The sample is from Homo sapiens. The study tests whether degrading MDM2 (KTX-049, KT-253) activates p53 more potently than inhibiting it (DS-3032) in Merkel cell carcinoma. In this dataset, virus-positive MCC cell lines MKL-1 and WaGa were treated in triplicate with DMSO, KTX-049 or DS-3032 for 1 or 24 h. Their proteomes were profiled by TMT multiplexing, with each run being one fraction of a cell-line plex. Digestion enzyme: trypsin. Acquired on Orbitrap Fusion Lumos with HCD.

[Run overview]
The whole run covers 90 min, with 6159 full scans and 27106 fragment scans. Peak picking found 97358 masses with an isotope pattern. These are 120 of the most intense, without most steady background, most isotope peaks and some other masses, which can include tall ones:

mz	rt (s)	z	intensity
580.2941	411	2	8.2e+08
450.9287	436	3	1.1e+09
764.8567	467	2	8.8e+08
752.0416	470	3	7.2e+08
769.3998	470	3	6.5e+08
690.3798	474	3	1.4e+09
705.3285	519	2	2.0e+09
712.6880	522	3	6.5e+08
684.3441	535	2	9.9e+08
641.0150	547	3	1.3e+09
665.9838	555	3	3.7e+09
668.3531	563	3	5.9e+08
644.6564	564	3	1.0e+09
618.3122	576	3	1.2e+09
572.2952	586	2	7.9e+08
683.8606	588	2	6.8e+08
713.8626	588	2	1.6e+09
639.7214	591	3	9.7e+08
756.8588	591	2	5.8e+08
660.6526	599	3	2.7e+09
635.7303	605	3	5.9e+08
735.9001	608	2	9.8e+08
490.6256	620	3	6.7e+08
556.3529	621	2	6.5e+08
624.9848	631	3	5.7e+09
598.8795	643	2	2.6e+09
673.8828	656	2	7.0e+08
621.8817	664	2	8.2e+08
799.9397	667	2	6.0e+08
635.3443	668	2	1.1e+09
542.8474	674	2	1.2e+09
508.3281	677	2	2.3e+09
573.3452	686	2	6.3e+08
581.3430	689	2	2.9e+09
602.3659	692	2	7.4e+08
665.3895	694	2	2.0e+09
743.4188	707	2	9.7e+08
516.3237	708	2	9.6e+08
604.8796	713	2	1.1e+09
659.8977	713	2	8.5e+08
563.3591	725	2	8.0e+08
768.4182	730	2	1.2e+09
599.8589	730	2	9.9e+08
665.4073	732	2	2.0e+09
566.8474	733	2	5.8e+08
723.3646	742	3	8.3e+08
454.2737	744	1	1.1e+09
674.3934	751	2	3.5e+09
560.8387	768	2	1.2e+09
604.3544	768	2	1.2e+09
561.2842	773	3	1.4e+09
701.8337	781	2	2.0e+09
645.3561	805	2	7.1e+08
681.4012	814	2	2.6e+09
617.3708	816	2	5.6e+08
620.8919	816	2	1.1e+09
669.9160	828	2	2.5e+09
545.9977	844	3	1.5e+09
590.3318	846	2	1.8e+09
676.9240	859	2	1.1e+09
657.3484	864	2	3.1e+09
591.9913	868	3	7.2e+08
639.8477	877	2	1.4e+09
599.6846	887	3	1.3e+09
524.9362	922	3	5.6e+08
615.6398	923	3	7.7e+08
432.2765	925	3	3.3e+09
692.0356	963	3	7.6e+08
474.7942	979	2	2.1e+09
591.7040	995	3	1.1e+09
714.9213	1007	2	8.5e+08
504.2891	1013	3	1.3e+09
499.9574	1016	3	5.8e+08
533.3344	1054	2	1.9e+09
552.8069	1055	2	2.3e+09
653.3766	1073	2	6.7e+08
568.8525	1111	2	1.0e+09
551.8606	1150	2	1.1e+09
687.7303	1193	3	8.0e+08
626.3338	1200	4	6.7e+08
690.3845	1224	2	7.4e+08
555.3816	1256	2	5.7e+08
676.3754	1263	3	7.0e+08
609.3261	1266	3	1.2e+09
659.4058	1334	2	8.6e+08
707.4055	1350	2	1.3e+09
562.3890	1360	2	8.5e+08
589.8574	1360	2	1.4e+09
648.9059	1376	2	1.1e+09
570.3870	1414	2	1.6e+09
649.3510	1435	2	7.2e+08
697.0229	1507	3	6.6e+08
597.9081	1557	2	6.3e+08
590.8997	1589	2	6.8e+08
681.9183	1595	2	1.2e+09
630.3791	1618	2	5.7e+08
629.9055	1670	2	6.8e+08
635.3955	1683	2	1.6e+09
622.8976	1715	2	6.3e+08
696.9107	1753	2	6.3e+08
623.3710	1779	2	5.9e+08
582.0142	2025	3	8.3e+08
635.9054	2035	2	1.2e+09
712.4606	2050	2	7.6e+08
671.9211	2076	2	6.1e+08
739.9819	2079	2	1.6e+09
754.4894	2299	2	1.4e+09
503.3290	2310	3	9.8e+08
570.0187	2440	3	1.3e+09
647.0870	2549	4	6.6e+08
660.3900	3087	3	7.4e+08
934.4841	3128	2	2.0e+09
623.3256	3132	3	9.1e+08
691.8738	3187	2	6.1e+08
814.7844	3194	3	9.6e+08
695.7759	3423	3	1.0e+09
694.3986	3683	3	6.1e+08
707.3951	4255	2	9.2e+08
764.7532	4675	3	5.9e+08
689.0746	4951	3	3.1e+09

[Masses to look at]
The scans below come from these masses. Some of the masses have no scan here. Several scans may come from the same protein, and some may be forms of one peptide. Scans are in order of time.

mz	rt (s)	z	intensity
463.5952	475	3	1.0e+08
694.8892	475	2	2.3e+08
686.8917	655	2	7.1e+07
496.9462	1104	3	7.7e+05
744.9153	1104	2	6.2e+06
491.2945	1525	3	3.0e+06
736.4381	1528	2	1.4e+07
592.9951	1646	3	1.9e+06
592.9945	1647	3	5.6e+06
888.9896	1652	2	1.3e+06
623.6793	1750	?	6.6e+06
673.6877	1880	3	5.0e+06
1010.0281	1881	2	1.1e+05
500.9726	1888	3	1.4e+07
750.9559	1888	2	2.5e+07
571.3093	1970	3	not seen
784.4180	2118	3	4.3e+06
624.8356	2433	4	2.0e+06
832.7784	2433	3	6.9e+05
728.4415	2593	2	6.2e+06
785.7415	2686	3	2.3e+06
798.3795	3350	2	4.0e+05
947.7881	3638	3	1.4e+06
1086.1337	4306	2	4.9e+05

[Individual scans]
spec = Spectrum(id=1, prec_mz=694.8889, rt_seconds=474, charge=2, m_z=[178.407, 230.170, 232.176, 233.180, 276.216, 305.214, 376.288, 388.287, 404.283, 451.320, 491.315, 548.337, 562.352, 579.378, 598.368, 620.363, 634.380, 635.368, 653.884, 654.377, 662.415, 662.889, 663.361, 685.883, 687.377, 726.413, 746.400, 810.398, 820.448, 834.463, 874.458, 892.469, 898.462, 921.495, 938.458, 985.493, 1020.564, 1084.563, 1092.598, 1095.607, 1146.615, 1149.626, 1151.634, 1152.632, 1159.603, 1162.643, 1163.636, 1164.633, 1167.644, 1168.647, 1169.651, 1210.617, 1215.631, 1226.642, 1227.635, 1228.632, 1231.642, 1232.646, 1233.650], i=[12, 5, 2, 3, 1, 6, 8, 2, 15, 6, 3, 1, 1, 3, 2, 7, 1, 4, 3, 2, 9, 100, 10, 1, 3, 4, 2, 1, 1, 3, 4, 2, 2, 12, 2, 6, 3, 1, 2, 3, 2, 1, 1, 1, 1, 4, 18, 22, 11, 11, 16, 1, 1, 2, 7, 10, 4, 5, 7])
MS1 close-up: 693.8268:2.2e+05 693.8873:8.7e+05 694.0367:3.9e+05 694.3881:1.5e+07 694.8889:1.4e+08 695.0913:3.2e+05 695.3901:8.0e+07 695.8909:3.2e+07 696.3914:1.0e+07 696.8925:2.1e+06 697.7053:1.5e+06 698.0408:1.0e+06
Leading candidate: [+304.2071]-VSGDM[+15.9949]QK[+304.2071] (99%)
Fragment matches:
* 305.214 = cleaved tag
* 376.288 = a1
* 404.283 = b1
* 451.320 = y1
* 491.315 = b2
* 548.337 = b3
* 562.352 = y2-NH3
* 579.378 = y2
* 635.368 = a4
* 662.415 = y3-CH4SO
* 662.889 = precursor-CH4SO++
* 663.361 = b4
* 685.883 = precursor-H2O++
* 726.413 = y3
* 746.400 = b5-CH4SO
* 810.398 = b5
* 834.463 = y5-CH4SO
* 874.458 = b6-CH4SO
* 898.462 = y5
* 921.495 = y6-CH4SO
* 938.458 = b6
* 985.493 = y6

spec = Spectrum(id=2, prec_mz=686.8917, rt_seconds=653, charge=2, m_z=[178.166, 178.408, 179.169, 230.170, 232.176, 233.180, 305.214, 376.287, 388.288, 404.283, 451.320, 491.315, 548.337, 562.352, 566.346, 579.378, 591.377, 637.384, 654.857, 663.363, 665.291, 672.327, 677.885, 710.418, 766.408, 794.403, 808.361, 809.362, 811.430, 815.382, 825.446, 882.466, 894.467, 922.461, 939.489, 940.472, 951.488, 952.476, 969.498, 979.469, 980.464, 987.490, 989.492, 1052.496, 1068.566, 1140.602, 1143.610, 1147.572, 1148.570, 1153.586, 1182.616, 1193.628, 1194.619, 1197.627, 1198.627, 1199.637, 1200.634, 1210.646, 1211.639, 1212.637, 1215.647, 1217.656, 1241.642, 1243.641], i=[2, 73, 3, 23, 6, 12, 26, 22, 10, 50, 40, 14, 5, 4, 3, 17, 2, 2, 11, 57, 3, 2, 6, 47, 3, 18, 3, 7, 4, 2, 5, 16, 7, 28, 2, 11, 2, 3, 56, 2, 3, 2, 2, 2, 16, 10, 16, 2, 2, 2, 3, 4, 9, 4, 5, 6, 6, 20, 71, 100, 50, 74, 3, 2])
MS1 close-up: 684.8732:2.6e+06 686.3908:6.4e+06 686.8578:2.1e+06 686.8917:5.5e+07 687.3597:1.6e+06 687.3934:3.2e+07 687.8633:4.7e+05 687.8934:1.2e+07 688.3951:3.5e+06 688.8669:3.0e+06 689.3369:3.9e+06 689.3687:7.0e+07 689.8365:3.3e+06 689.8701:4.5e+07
Against scan 1, the neutral mass is about 15.99 Da lighter. Shared peaks include that scan's b1, b2, b3, b4, y1 and y2. Shifted by that mass: that scan's b5 to 794.403, b6 to 922.461, y3 to 710.418, y5 to 882.466, y6 to 969.498.
Leading candidate: [+304.2071]-VSGDMQK[+304.2071] (99%)
Fragment matches:
* 305.214 = cleaved tag
* 376.287 = a1
* 404.283 = b1
* 451.320 = y1
* 491.315 = b2
* 548.337 = b3
* 562.352 = y2-NH3
* 579.378 = y2
* 663.363 = b4
* 677.885 = precursor-H2O++
* 710.418 = y3
* 766.408 = a5
* 794.403 = b5
* 825.446 = y4
* 882.466 = y5
* 894.467 = a6
* 922.461 = b6
* 951.488 = y6-H2O
* 952.476 = y6-NH3
* 969.498 = y6

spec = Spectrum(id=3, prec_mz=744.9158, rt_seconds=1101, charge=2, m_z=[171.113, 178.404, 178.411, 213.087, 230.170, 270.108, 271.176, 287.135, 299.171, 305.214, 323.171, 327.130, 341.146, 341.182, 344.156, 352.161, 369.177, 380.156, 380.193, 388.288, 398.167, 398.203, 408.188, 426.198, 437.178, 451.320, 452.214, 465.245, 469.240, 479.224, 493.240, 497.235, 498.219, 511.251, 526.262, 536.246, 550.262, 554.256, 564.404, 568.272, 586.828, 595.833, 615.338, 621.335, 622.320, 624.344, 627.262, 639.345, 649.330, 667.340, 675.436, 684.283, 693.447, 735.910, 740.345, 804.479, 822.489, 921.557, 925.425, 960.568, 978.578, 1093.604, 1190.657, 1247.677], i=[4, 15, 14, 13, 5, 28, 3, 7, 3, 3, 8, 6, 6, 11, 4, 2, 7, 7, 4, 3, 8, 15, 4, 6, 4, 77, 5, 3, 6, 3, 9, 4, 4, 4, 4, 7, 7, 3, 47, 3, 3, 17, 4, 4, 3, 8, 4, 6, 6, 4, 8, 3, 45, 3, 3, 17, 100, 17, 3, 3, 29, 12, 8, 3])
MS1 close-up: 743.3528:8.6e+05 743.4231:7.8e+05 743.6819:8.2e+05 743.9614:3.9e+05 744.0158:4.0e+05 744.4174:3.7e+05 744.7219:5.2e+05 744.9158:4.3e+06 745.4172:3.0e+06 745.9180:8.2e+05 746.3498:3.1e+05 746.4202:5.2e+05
Leading candidate: LGAGPDGVEEIK[+304.2071] (99%)
Fragment matches:
* 171.113 = b2
* 213.087 = int(PD)
* 270.108 = int(GPD)
* 271.176 = a4
* 299.171 = b4
* 305.214 = cleaved tag
* 327.130 = int(GPDG)
* 341.146 = int(AGPD)
* 369.177 = int(PDGV)
* 451.320 = y1
* 493.240 = b6-H2O
* 498.219 = int(PDGVE)
* 511.251 = b6
* 550.262 = b7-H2O
* 564.404 = y2
* 568.272 = b7
* 586.828 = y8-H2O++
* 595.833 = y8++
* 615.338 = y9-H2O++
* 624.344 = y9++
* 627.262 = int(PDGVEE)
* 639.345 = a8
* 649.330 = b8-H2O
* 667.340 = b8
* 675.436 = y3-H2O
* 693.447 = y3
* 735.910 = precursor-H2O++
* 804.479 = y4-H2O
* 822.489 = y4
* 921.557 = y5
* 925.425 = b10
* 960.568 = y6-H2O
* 978.578 = y6
* 1093.604 = y7
* 1190.657 = y8
* 1247.677 = y9

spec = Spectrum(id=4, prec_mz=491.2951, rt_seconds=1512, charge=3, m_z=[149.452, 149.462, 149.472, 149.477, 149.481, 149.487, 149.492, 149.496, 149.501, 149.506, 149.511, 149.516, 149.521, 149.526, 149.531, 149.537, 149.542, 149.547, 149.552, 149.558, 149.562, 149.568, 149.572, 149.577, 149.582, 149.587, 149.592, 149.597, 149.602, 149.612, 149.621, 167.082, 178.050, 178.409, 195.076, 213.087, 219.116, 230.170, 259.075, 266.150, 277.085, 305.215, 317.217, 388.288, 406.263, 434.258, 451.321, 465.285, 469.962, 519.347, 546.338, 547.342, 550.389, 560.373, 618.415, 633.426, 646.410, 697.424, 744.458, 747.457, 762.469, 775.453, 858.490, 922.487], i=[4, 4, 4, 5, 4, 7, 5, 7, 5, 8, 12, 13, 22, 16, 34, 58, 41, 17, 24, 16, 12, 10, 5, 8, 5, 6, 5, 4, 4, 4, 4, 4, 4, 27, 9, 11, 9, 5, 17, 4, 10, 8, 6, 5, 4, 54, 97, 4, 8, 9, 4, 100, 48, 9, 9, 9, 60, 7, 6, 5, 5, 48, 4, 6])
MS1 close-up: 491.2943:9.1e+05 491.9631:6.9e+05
Leading candidate: [+304.2071]-ELVEM[+15.9949]VK[+304.2071] (99%)
Fragment matches:
* 259.075 = int(EM[+15.9949]-H2O)
* 277.085 = int(EM[+15.9949])
* 305.215 = cleaved tag
* 406.263 = a1
* 434.258 = b1
* 451.321 = y1
* 469.962 = precursor-CH4SO+++
* 519.347 = a2
* 547.342 = b2
* 550.389 = y2
* 618.415 = a3
* 633.426 = y3-CH4SO
* 646.410 = b3
* 697.424 = y3
* 747.457 = a4
* 762.469 = y4-CH4SO
* 775.453 = b4
* 858.490 = b5-CH4SO
* 922.487 = b5

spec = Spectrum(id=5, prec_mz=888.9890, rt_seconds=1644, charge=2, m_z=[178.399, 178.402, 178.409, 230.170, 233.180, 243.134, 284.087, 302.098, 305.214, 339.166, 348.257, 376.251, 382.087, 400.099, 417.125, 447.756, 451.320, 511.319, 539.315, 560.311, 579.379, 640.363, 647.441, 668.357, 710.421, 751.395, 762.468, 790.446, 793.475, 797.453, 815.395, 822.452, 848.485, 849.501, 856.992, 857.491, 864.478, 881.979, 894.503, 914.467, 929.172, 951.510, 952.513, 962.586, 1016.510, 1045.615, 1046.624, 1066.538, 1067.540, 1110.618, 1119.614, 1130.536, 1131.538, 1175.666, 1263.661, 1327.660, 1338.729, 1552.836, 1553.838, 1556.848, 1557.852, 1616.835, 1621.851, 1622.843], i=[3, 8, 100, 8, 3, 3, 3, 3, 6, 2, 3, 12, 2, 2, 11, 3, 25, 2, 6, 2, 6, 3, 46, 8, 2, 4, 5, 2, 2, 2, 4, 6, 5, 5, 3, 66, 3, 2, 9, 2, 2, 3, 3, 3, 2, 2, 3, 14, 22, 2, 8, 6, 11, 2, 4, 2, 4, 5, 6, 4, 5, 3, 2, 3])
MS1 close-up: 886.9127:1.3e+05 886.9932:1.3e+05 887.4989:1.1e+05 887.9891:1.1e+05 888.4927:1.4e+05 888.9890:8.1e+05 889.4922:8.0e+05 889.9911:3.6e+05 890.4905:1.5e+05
Leading candidate: [+304.2071]-AYEM[+15.9949]LSDPVK[+304.2071] (99%)
Fragment matches:
* 305.214 = cleaved tag
* 348.257 = a1
* 376.251 = b1
* 451.320 = y1
* 511.319 = a2
* 539.315 = b2
* 640.363 = a3
* 647.441 = y3
* 668.357 = b3
* 751.395 = b4-CH4SO
* 762.468 = y4
* 815.395 = b4
* 849.501 = y5
* 856.992 = precursor-CH4SO++
* 864.478 = b5-CH4SO
* 951.510 = b6-CH4SO
* 952.513 = b6-CH4SO isotope
* 962.586 = y6
* 1045.615 = y7-CH4SO
* 1046.624 = y7-CH4SO isotope
* 1066.538 = b7-CH4SO
* 1130.536 = b7

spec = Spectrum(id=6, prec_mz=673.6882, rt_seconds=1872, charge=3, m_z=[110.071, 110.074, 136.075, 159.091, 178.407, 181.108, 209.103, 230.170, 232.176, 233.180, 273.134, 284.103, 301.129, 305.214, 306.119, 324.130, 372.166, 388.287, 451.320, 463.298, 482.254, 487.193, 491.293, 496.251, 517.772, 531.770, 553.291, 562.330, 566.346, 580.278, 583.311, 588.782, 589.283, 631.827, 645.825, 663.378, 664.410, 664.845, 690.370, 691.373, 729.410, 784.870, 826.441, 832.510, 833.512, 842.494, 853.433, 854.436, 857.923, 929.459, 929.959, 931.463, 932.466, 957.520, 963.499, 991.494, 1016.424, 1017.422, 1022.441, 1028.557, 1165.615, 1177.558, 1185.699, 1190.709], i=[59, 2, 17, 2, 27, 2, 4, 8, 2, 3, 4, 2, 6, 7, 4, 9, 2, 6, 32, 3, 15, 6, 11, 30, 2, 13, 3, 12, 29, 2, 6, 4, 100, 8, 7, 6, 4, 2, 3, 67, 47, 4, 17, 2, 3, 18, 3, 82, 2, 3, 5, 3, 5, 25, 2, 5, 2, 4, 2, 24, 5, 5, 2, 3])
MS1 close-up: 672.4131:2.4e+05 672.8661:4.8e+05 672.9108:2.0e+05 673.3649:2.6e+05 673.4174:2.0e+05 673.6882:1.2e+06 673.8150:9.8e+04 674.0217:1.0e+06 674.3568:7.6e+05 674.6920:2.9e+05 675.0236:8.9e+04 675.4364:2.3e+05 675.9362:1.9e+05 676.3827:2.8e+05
Leading candidate: [+304.2071]-WAEYHADIYDK[+304.2071] (99%)
Fragment matches:
* 110.071 = immonium H
* 136.075 = immonium Y
* 159.091 = immonium W
* 181.108 = int(HA-CO)
* 209.103 = int(HA)
* 273.134 = int(YH-CO)
* 301.129 = int(YH)
* 305.214 = cleaved tag
* 324.130 = int(HAD)
* 372.166 = int(YHA)
* 451.320 = y1
* 463.298 = a1
* 487.193 = int(YHAD)
* 491.293 = b1
* 496.251 = b5++
* 531.770 = b6++
* 562.330 = b2
* 566.346 = y2
* 580.278 = b7-H2O++
* 583.311 = y7++
* 589.283 = b7++
* 645.825 = b8++
* 663.378 = a3
* 664.845 = y8++
* 691.373 = b3
* 729.410 = y3
* 784.870 = b10++
* 826.441 = a4
* 842.494 = y4
* 854.436 = b4
* 957.520 = y5
* 963.499 = a5
* 991.494 = b5
* 1028.557 = y6
* 1165.615 = y7
* 1177.558 = b7

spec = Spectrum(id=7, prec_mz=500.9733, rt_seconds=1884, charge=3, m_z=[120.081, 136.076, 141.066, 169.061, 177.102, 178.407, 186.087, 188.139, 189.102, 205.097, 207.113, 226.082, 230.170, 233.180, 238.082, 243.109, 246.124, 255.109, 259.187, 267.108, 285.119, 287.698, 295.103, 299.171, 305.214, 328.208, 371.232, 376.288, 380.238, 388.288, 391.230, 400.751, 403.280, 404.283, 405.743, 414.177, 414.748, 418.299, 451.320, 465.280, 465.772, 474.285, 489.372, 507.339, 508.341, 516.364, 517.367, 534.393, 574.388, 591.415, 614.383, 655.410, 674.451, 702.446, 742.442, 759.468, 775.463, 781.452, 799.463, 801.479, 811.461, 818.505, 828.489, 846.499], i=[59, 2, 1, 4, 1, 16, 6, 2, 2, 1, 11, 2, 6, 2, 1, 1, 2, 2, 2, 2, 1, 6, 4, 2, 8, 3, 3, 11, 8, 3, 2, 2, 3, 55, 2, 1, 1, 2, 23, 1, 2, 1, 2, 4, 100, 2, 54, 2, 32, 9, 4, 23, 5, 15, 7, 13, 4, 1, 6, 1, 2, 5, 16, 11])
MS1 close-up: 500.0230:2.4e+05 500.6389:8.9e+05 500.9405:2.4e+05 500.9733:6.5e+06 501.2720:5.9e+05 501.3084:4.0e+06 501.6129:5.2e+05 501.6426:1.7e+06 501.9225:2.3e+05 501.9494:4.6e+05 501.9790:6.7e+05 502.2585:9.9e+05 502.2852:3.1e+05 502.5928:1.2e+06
Leading candidate: [+304.2071]-VLGQGSFGK[+304.2071] (99%)
Fragment matches:
* 120.081 = immonium F
* 177.102 = int(FG-CO)
* 186.087 = int(GQ)
* 205.097 = int(FG)
* 243.109 = int(GQG)
* 299.171 = int(LGQ)
* 305.214 = cleaved tag
* 328.208 = y3++
* 376.288 = a1
* 391.230 = y5-H2O++
* 404.283 = b1
* 451.320 = y1
* 489.372 = a2
* 508.341 = y2
* 517.367 = b2
* 574.388 = b3
* 655.410 = y3
* 674.451 = a4
* 702.446 = b4
* 742.442 = y4
* 759.468 = b5
* 781.452 = y5-H2O
* 799.463 = y5
* 818.505 = a6
* 828.489 = b6-H2O
* 846.499 = b6

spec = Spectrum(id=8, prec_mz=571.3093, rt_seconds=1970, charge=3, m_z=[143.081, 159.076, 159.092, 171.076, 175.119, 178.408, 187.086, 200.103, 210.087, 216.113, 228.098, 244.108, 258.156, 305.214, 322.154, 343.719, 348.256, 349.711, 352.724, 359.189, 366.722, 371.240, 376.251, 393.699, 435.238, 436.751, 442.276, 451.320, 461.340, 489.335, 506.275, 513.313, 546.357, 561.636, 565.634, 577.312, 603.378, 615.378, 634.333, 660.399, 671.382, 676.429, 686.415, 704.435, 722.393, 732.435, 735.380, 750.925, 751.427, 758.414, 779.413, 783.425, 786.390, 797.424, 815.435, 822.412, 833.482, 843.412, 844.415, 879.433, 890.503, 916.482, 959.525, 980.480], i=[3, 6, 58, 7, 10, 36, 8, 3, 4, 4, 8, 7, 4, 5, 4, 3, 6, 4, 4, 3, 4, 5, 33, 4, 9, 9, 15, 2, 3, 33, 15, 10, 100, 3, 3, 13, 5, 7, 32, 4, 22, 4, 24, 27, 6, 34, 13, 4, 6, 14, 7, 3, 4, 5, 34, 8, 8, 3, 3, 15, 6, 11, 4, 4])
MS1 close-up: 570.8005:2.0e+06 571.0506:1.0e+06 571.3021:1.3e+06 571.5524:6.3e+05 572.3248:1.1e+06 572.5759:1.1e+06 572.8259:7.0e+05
Leading candidate: [+304.2071]-ALGWTGSTGAALM[+15.9949]R (99%)
Fragment matches:
* 143.081 = int(AA)
* 159.076 = int(TG)
* 159.092 = immonium W
* 175.119 = y1
* 200.103 = int(GAA)
* 216.113 = int(GW-CO)
* 244.108 = int(GW)
* 258.156 = y2-CH4SO
* 305.214 = cleaved tag
* 322.154 = y2
* 348.256 = a1
* 359.189 = y7-H2O++
* 371.240 = y3-CH4SO
* 376.251 = b1
* 435.238 = y3
* 442.276 = y4-CH4SO
* 461.340 = a2
* 489.335 = b2
* 506.275 = y4
* 513.313 = y5-CH4SO
* 546.357 = b3
* 565.634 = precursor-NH3+++
* 577.312 = y5
* 634.333 = y6
* 671.382 = y7-CH4SO
* 704.435 = a4
* 732.435 = b4
* 735.380 = y7
* 758.414 = y8-CH4SO
* 815.435 = y9-CH4SO
* 822.412 = y8
* 833.482 = b5
* 879.433 = y9
* 890.503 = b6
* 916.482 = y10-CH4SO
* 959.525 = b7-H2O
* 980.480 = y10

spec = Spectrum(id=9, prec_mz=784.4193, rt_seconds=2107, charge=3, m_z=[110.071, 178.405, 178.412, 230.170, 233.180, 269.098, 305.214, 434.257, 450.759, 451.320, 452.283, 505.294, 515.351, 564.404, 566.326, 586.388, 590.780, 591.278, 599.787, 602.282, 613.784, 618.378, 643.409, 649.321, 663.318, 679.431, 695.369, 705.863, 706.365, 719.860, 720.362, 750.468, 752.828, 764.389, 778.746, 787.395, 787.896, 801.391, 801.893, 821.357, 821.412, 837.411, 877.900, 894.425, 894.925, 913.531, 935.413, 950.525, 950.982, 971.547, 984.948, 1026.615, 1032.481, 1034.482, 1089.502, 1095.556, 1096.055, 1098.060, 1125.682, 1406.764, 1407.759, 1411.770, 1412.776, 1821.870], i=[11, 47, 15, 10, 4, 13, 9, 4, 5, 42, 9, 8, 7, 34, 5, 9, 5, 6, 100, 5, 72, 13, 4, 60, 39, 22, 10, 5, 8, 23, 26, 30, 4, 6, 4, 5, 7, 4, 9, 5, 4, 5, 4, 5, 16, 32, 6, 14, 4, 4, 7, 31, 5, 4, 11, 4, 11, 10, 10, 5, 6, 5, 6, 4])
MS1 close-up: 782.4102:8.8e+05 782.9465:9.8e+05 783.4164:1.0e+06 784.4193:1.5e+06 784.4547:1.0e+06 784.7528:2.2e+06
Leading candidate: not identified

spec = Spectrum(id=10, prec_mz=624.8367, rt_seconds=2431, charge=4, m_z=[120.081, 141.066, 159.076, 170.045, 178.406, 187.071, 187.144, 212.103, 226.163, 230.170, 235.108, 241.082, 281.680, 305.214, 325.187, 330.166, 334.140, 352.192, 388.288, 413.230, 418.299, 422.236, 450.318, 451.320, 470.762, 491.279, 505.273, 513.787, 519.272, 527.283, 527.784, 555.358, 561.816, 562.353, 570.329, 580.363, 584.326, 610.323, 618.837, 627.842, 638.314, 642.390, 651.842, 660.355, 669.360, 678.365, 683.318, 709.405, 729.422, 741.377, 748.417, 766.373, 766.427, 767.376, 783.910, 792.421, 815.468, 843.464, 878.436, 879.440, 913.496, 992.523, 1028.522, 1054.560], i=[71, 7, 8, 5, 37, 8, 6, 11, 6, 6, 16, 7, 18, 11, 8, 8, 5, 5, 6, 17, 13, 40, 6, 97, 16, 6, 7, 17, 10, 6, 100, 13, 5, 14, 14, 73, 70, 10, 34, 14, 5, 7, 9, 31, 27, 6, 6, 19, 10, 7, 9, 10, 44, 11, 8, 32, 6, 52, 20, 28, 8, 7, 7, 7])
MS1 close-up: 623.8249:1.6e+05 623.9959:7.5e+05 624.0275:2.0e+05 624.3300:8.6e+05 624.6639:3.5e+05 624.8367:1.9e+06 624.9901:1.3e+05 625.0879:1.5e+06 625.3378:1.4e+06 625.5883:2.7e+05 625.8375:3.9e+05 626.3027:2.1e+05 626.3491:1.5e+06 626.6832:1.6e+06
Leading candidate: [+304.2071]-LHSSNPNLSTLDFGEEK[+304.2071] (99%)
Fragment matches:
* 120.081 = immonium F
* 159.076 = int(GE-CO)
* 187.071 = int(GE)
* 212.103 = int(NP)
* 226.163 = y1++
* 281.680 = y2-H2O++
* 305.214 = cleaved tag
* 325.187 = int(PNL)
* 330.166 = int(TLD)
* 334.140 = int(FGE)
* 413.230 = b5-H2O++
* 418.299 = b1
* 422.236 = b5++
* 451.320 = y1
* 470.762 = b6++
* 519.272 = b7-NH3++
* 527.784 = b7++
* 555.358 = b2
* 562.353 = y2-H2O
* 580.363 = y2
* 584.326 = b8++
* 618.837 = b9-H2O++
* 627.842 = b9++
* 642.390 = b3
* 669.360 = b10-H2O++
* 678.365 = b10++
* 709.405 = y3
* 729.422 = b4
* 748.417 = y4-H2O
* 766.427 = y4
* 783.910 = b12-NH3++
* 792.421 = b12++
* 815.468 = a5
* 843.464 = b5
* 913.496 = y5
* 1028.522 = y6
* 1054.560 = b7

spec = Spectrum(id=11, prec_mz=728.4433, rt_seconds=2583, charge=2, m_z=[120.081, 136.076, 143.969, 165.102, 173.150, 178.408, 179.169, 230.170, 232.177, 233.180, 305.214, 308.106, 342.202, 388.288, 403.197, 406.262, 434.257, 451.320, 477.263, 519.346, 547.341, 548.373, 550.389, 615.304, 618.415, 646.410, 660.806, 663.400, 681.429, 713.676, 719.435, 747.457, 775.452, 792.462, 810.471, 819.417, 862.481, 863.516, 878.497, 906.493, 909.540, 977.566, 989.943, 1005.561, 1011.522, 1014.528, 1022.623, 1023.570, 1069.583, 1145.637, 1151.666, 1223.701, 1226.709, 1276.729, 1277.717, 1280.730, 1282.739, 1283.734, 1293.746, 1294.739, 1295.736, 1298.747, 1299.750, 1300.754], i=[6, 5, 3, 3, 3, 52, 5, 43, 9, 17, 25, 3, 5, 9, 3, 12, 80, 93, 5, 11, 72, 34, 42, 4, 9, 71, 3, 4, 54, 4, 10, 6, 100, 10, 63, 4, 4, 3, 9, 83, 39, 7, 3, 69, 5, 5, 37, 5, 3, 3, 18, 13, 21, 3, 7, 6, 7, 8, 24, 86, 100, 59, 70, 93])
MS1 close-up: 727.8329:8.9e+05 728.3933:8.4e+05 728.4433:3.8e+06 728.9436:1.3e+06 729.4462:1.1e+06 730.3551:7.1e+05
Against scan 4, this peptide measures about 15.99 Da lighter. Recurring here: that scan's b1, b2, b3, b4, y1 and y2. Moved by the same mass: that scan's b5 to 906.493, y3 to 681.429.
Leading candidate: [+304.2071]-ELVEMVK[+304.2071] (99%)
Fragment matches:
* 305.214 = cleaved tag
* 342.202 = int(LVE)
* 406.262 = a1
* 434.257 = b1
* 451.320 = y1
* 519.346 = a2
* 547.341 = b2
* 550.389 = y2
* 618.415 = a3
* 646.410 = b3
* 681.429 = y3
* 719.435 = precursor-H2O++
* 747.457 = a4
* 775.452 = b4
* 792.462 = y4-H2O
* 810.471 = y4
* 878.497 = a5
* 906.493 = b5
* 909.540 = y5
* 977.566 = a6
* 1005.561 = b6
* 1022.623 = y6

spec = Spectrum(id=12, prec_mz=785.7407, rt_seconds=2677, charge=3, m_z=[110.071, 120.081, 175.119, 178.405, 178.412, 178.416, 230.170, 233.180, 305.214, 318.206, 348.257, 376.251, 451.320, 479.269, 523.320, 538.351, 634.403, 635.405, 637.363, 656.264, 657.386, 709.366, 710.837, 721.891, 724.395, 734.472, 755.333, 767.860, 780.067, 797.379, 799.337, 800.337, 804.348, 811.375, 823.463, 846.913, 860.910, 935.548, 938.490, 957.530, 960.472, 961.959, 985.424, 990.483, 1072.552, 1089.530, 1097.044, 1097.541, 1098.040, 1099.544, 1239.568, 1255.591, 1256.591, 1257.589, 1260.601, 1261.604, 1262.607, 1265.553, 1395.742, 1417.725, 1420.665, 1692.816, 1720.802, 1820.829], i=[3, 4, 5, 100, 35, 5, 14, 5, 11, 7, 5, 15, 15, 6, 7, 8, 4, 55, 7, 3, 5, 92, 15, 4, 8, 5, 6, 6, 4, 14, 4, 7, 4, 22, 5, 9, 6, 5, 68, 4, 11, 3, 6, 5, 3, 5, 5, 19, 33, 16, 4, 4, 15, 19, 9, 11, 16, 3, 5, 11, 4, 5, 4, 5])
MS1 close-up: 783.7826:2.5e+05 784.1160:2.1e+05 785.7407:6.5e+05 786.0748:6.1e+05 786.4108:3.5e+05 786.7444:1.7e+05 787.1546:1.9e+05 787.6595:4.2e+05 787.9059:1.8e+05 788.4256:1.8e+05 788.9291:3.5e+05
Leading candidate: [+304.2071]-AFNSVDPTFDNSVPSK[+304.2071] plus a sodium ion in place of a proton (+21.982 Da), site not determined (90%)
Fragment matches:
* 120.081 = immonium F
* 305.214 = cleaved tag
* 318.206 = y3++
* 348.257 = a1
* 376.251 = b1
* 451.320 = y1
* 523.320 = b2
* 538.351 = y2
* 635.405 = y3
* 637.363 = b3
* 709.366 = y10++
* 724.395 = b4
* 734.472 = y4
* 780.067 = precursor-NH3+++
* 823.463 = b5
* 935.548 = y6
* 938.490 = b6
* 990.483 = y15++
* 1072.552 = y7
* 1417.725 = y10
* 1420.665 = b10
* 1692.816 = a13
* 1720.802 = b13

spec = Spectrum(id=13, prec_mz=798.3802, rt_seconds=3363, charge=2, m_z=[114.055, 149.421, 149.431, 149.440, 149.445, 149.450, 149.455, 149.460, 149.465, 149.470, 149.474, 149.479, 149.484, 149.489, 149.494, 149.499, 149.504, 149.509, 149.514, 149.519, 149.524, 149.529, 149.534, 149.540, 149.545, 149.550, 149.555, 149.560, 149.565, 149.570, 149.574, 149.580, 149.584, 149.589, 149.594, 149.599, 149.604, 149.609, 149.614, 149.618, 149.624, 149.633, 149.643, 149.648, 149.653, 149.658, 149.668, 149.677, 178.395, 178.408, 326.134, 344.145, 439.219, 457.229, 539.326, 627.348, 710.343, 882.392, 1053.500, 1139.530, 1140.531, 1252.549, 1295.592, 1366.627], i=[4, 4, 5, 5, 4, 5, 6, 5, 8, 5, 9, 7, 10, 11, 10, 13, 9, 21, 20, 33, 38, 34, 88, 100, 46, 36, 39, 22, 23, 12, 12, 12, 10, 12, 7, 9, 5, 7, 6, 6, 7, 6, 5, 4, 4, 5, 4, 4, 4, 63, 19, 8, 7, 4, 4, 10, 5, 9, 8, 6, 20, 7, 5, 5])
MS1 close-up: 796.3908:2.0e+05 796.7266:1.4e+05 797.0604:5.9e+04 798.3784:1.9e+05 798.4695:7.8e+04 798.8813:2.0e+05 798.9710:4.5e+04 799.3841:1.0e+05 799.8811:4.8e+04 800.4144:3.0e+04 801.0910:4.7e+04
Leading candidate: no reliable match

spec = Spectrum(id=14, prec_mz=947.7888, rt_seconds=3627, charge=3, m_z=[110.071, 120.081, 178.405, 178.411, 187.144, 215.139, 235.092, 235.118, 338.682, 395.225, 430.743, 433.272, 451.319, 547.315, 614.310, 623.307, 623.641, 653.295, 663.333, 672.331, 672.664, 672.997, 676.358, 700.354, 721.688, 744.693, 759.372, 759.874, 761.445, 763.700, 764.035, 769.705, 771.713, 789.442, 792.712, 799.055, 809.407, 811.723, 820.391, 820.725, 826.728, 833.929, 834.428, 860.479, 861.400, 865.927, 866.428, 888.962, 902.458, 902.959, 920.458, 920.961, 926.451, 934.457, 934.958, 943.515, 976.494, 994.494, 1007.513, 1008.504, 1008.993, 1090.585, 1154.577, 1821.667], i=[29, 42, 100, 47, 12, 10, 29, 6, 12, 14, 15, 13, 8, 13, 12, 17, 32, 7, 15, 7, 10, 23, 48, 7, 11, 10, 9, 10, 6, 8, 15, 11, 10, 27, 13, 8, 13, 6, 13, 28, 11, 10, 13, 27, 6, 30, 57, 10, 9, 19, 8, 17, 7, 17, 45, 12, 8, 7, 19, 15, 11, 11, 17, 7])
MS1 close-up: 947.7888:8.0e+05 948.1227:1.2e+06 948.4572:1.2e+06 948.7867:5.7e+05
Leading candidate: [+304.2071]-QNEIAM[+15.9949]FPHEVNHFFSGSTITD (99%)
Fragment matches:
* 110.071 = immonium H
* 120.081 = immonium F
* 235.092 = y2
* 433.272 = b1
* 547.315 = b2
* 676.358 = b3
* 759.372 = b10++
* 759.874 = b10++ isotope
* 761.445 = a4
* 789.442 = b4
* 860.479 = b5
* 865.927 = b12++
* 866.428 = b12++ isotope
* 926.451 = precursor-CH4SO+++
* 934.457 = b13++
* 943.515 = b6-CH4SO
* 1007.513 = b6
* 1090.585 = b7-CH4SO
* 1154.577 = b7

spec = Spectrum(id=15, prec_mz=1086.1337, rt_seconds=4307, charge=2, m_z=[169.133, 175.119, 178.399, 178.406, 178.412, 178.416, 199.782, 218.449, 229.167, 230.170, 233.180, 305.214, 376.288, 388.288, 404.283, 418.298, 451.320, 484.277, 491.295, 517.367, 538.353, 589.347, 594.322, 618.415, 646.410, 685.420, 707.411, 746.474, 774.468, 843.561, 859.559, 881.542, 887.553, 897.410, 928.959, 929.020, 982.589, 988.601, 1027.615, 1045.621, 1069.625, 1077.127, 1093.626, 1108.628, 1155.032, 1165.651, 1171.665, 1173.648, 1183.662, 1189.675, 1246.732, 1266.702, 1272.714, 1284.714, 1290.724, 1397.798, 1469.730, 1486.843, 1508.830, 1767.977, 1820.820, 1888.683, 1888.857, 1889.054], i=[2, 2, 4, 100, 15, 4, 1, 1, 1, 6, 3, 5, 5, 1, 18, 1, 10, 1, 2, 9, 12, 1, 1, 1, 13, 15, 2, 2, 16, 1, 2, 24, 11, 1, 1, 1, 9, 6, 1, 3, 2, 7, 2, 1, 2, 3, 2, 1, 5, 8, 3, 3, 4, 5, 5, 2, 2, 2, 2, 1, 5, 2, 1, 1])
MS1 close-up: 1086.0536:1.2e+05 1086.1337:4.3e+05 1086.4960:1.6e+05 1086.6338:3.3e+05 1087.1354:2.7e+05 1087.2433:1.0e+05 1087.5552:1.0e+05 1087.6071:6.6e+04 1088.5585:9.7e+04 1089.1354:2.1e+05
Leading candidate: unknown

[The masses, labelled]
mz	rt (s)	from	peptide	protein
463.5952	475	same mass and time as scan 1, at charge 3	[+304.2071]-VSGDM[+15.9949]QK[+304.2071]	PHPT1
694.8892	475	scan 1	[+304.2071]-VSGDM[+15.9949]QK[+304.2071]	PHPT1
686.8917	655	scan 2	[+304.2071]-VSGDMQK[+304.2071]	PHPT1
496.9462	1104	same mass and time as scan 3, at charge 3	LGAGPDGVEEIK[+304.2071]	RPS6KA3
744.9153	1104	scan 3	LGAGPDGVEEIK[+304.2071]	RPS6KA3
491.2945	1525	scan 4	[+304.2071]-ELVEM[+15.9949]VK[+304.2071]	DNAJC2
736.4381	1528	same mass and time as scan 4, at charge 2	[+304.2071]-ELVEM[+15.9949]VK[+304.2071]	DNAJC2
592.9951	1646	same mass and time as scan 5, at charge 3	[+304.2071]-AYEM[+15.9949]LSDPVK[+304.2071]	DNAJC2
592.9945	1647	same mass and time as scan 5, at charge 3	[+304.2071]-AYEM[+15.9949]LSDPVK[+304.2071]	DNAJC2
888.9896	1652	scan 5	[+304.2071]-AYEM[+15.9949]LSDPVK[+304.2071]	DNAJC2
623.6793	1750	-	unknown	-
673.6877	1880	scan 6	[+304.2071]-WAEYHADIYDK[+304.2071]	PHPT1
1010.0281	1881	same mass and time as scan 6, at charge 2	[+304.2071]-WAEYHADIYDK[+304.2071]	PHPT1
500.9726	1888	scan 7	[+304.2071]-VLGQGSFGK[+304.2071]	RPS6KA3 (or a close relative)
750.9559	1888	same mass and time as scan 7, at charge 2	[+304.2071]-VLGQGSFGK[+304.2071]	RPS6KA3 (or a close relative)
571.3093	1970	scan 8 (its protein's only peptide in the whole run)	[+304.2071]-ALGWTGSTGAALM[+15.9949]R	ZNF622 (rests on one peptide)
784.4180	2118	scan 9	unknown	-
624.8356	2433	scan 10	[+304.2071]-LHSSNPNLSTLDFGEEK[+304.2071]	OSBPL3
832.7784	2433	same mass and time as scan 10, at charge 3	[+304.2071]-LHSSNPNLSTLDFGEEK[+304.2071]	OSBPL3
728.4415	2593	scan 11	[+304.2071]-ELVEMVK[+304.2071]	DNAJC2
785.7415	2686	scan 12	[+304.2071]-AFNSVDPTFDNSVPSK[+304.2071] with a sodium ion in place of a proton (+21.982 Da); the site is not settled	DNAJC2
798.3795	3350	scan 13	unknown	-
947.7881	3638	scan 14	[+304.2071]-QNEIAM[+15.9949]FPHEVNHFFSGSTITD	OSBPL3
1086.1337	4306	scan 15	unknown	-

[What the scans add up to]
- Scans 1, 2 and 6: 2 peptides of 14 kDa phosphohistidine phosphatase (PHPT1, Q9NRX4). These scans cover residues 49-66 of its 125 residues.
- Scans 3 and 7: 2 peptides of Ribosomal protein S6 kinase alpha-3 (RPS6KA3, P51812). These scans cover residues 73-81 and 311-322 of its 740 residues. 1 of the peptides could also come from a close relative.
- Scans 4, 5, 11 and 12: 3 peptides of DnaJ homolog subfamily C member 2 (DNAJC2, Q99543). These scans cover residues 144-153, 156-171 and 598-604 of its 621 residues.
- Scans 10 and 14: 2 peptides of Oxysterol-binding protein-related protein 3 (OSBPL3, Q9H4L5). These scans cover residues 149-170 and 301-317 of its 887 residues.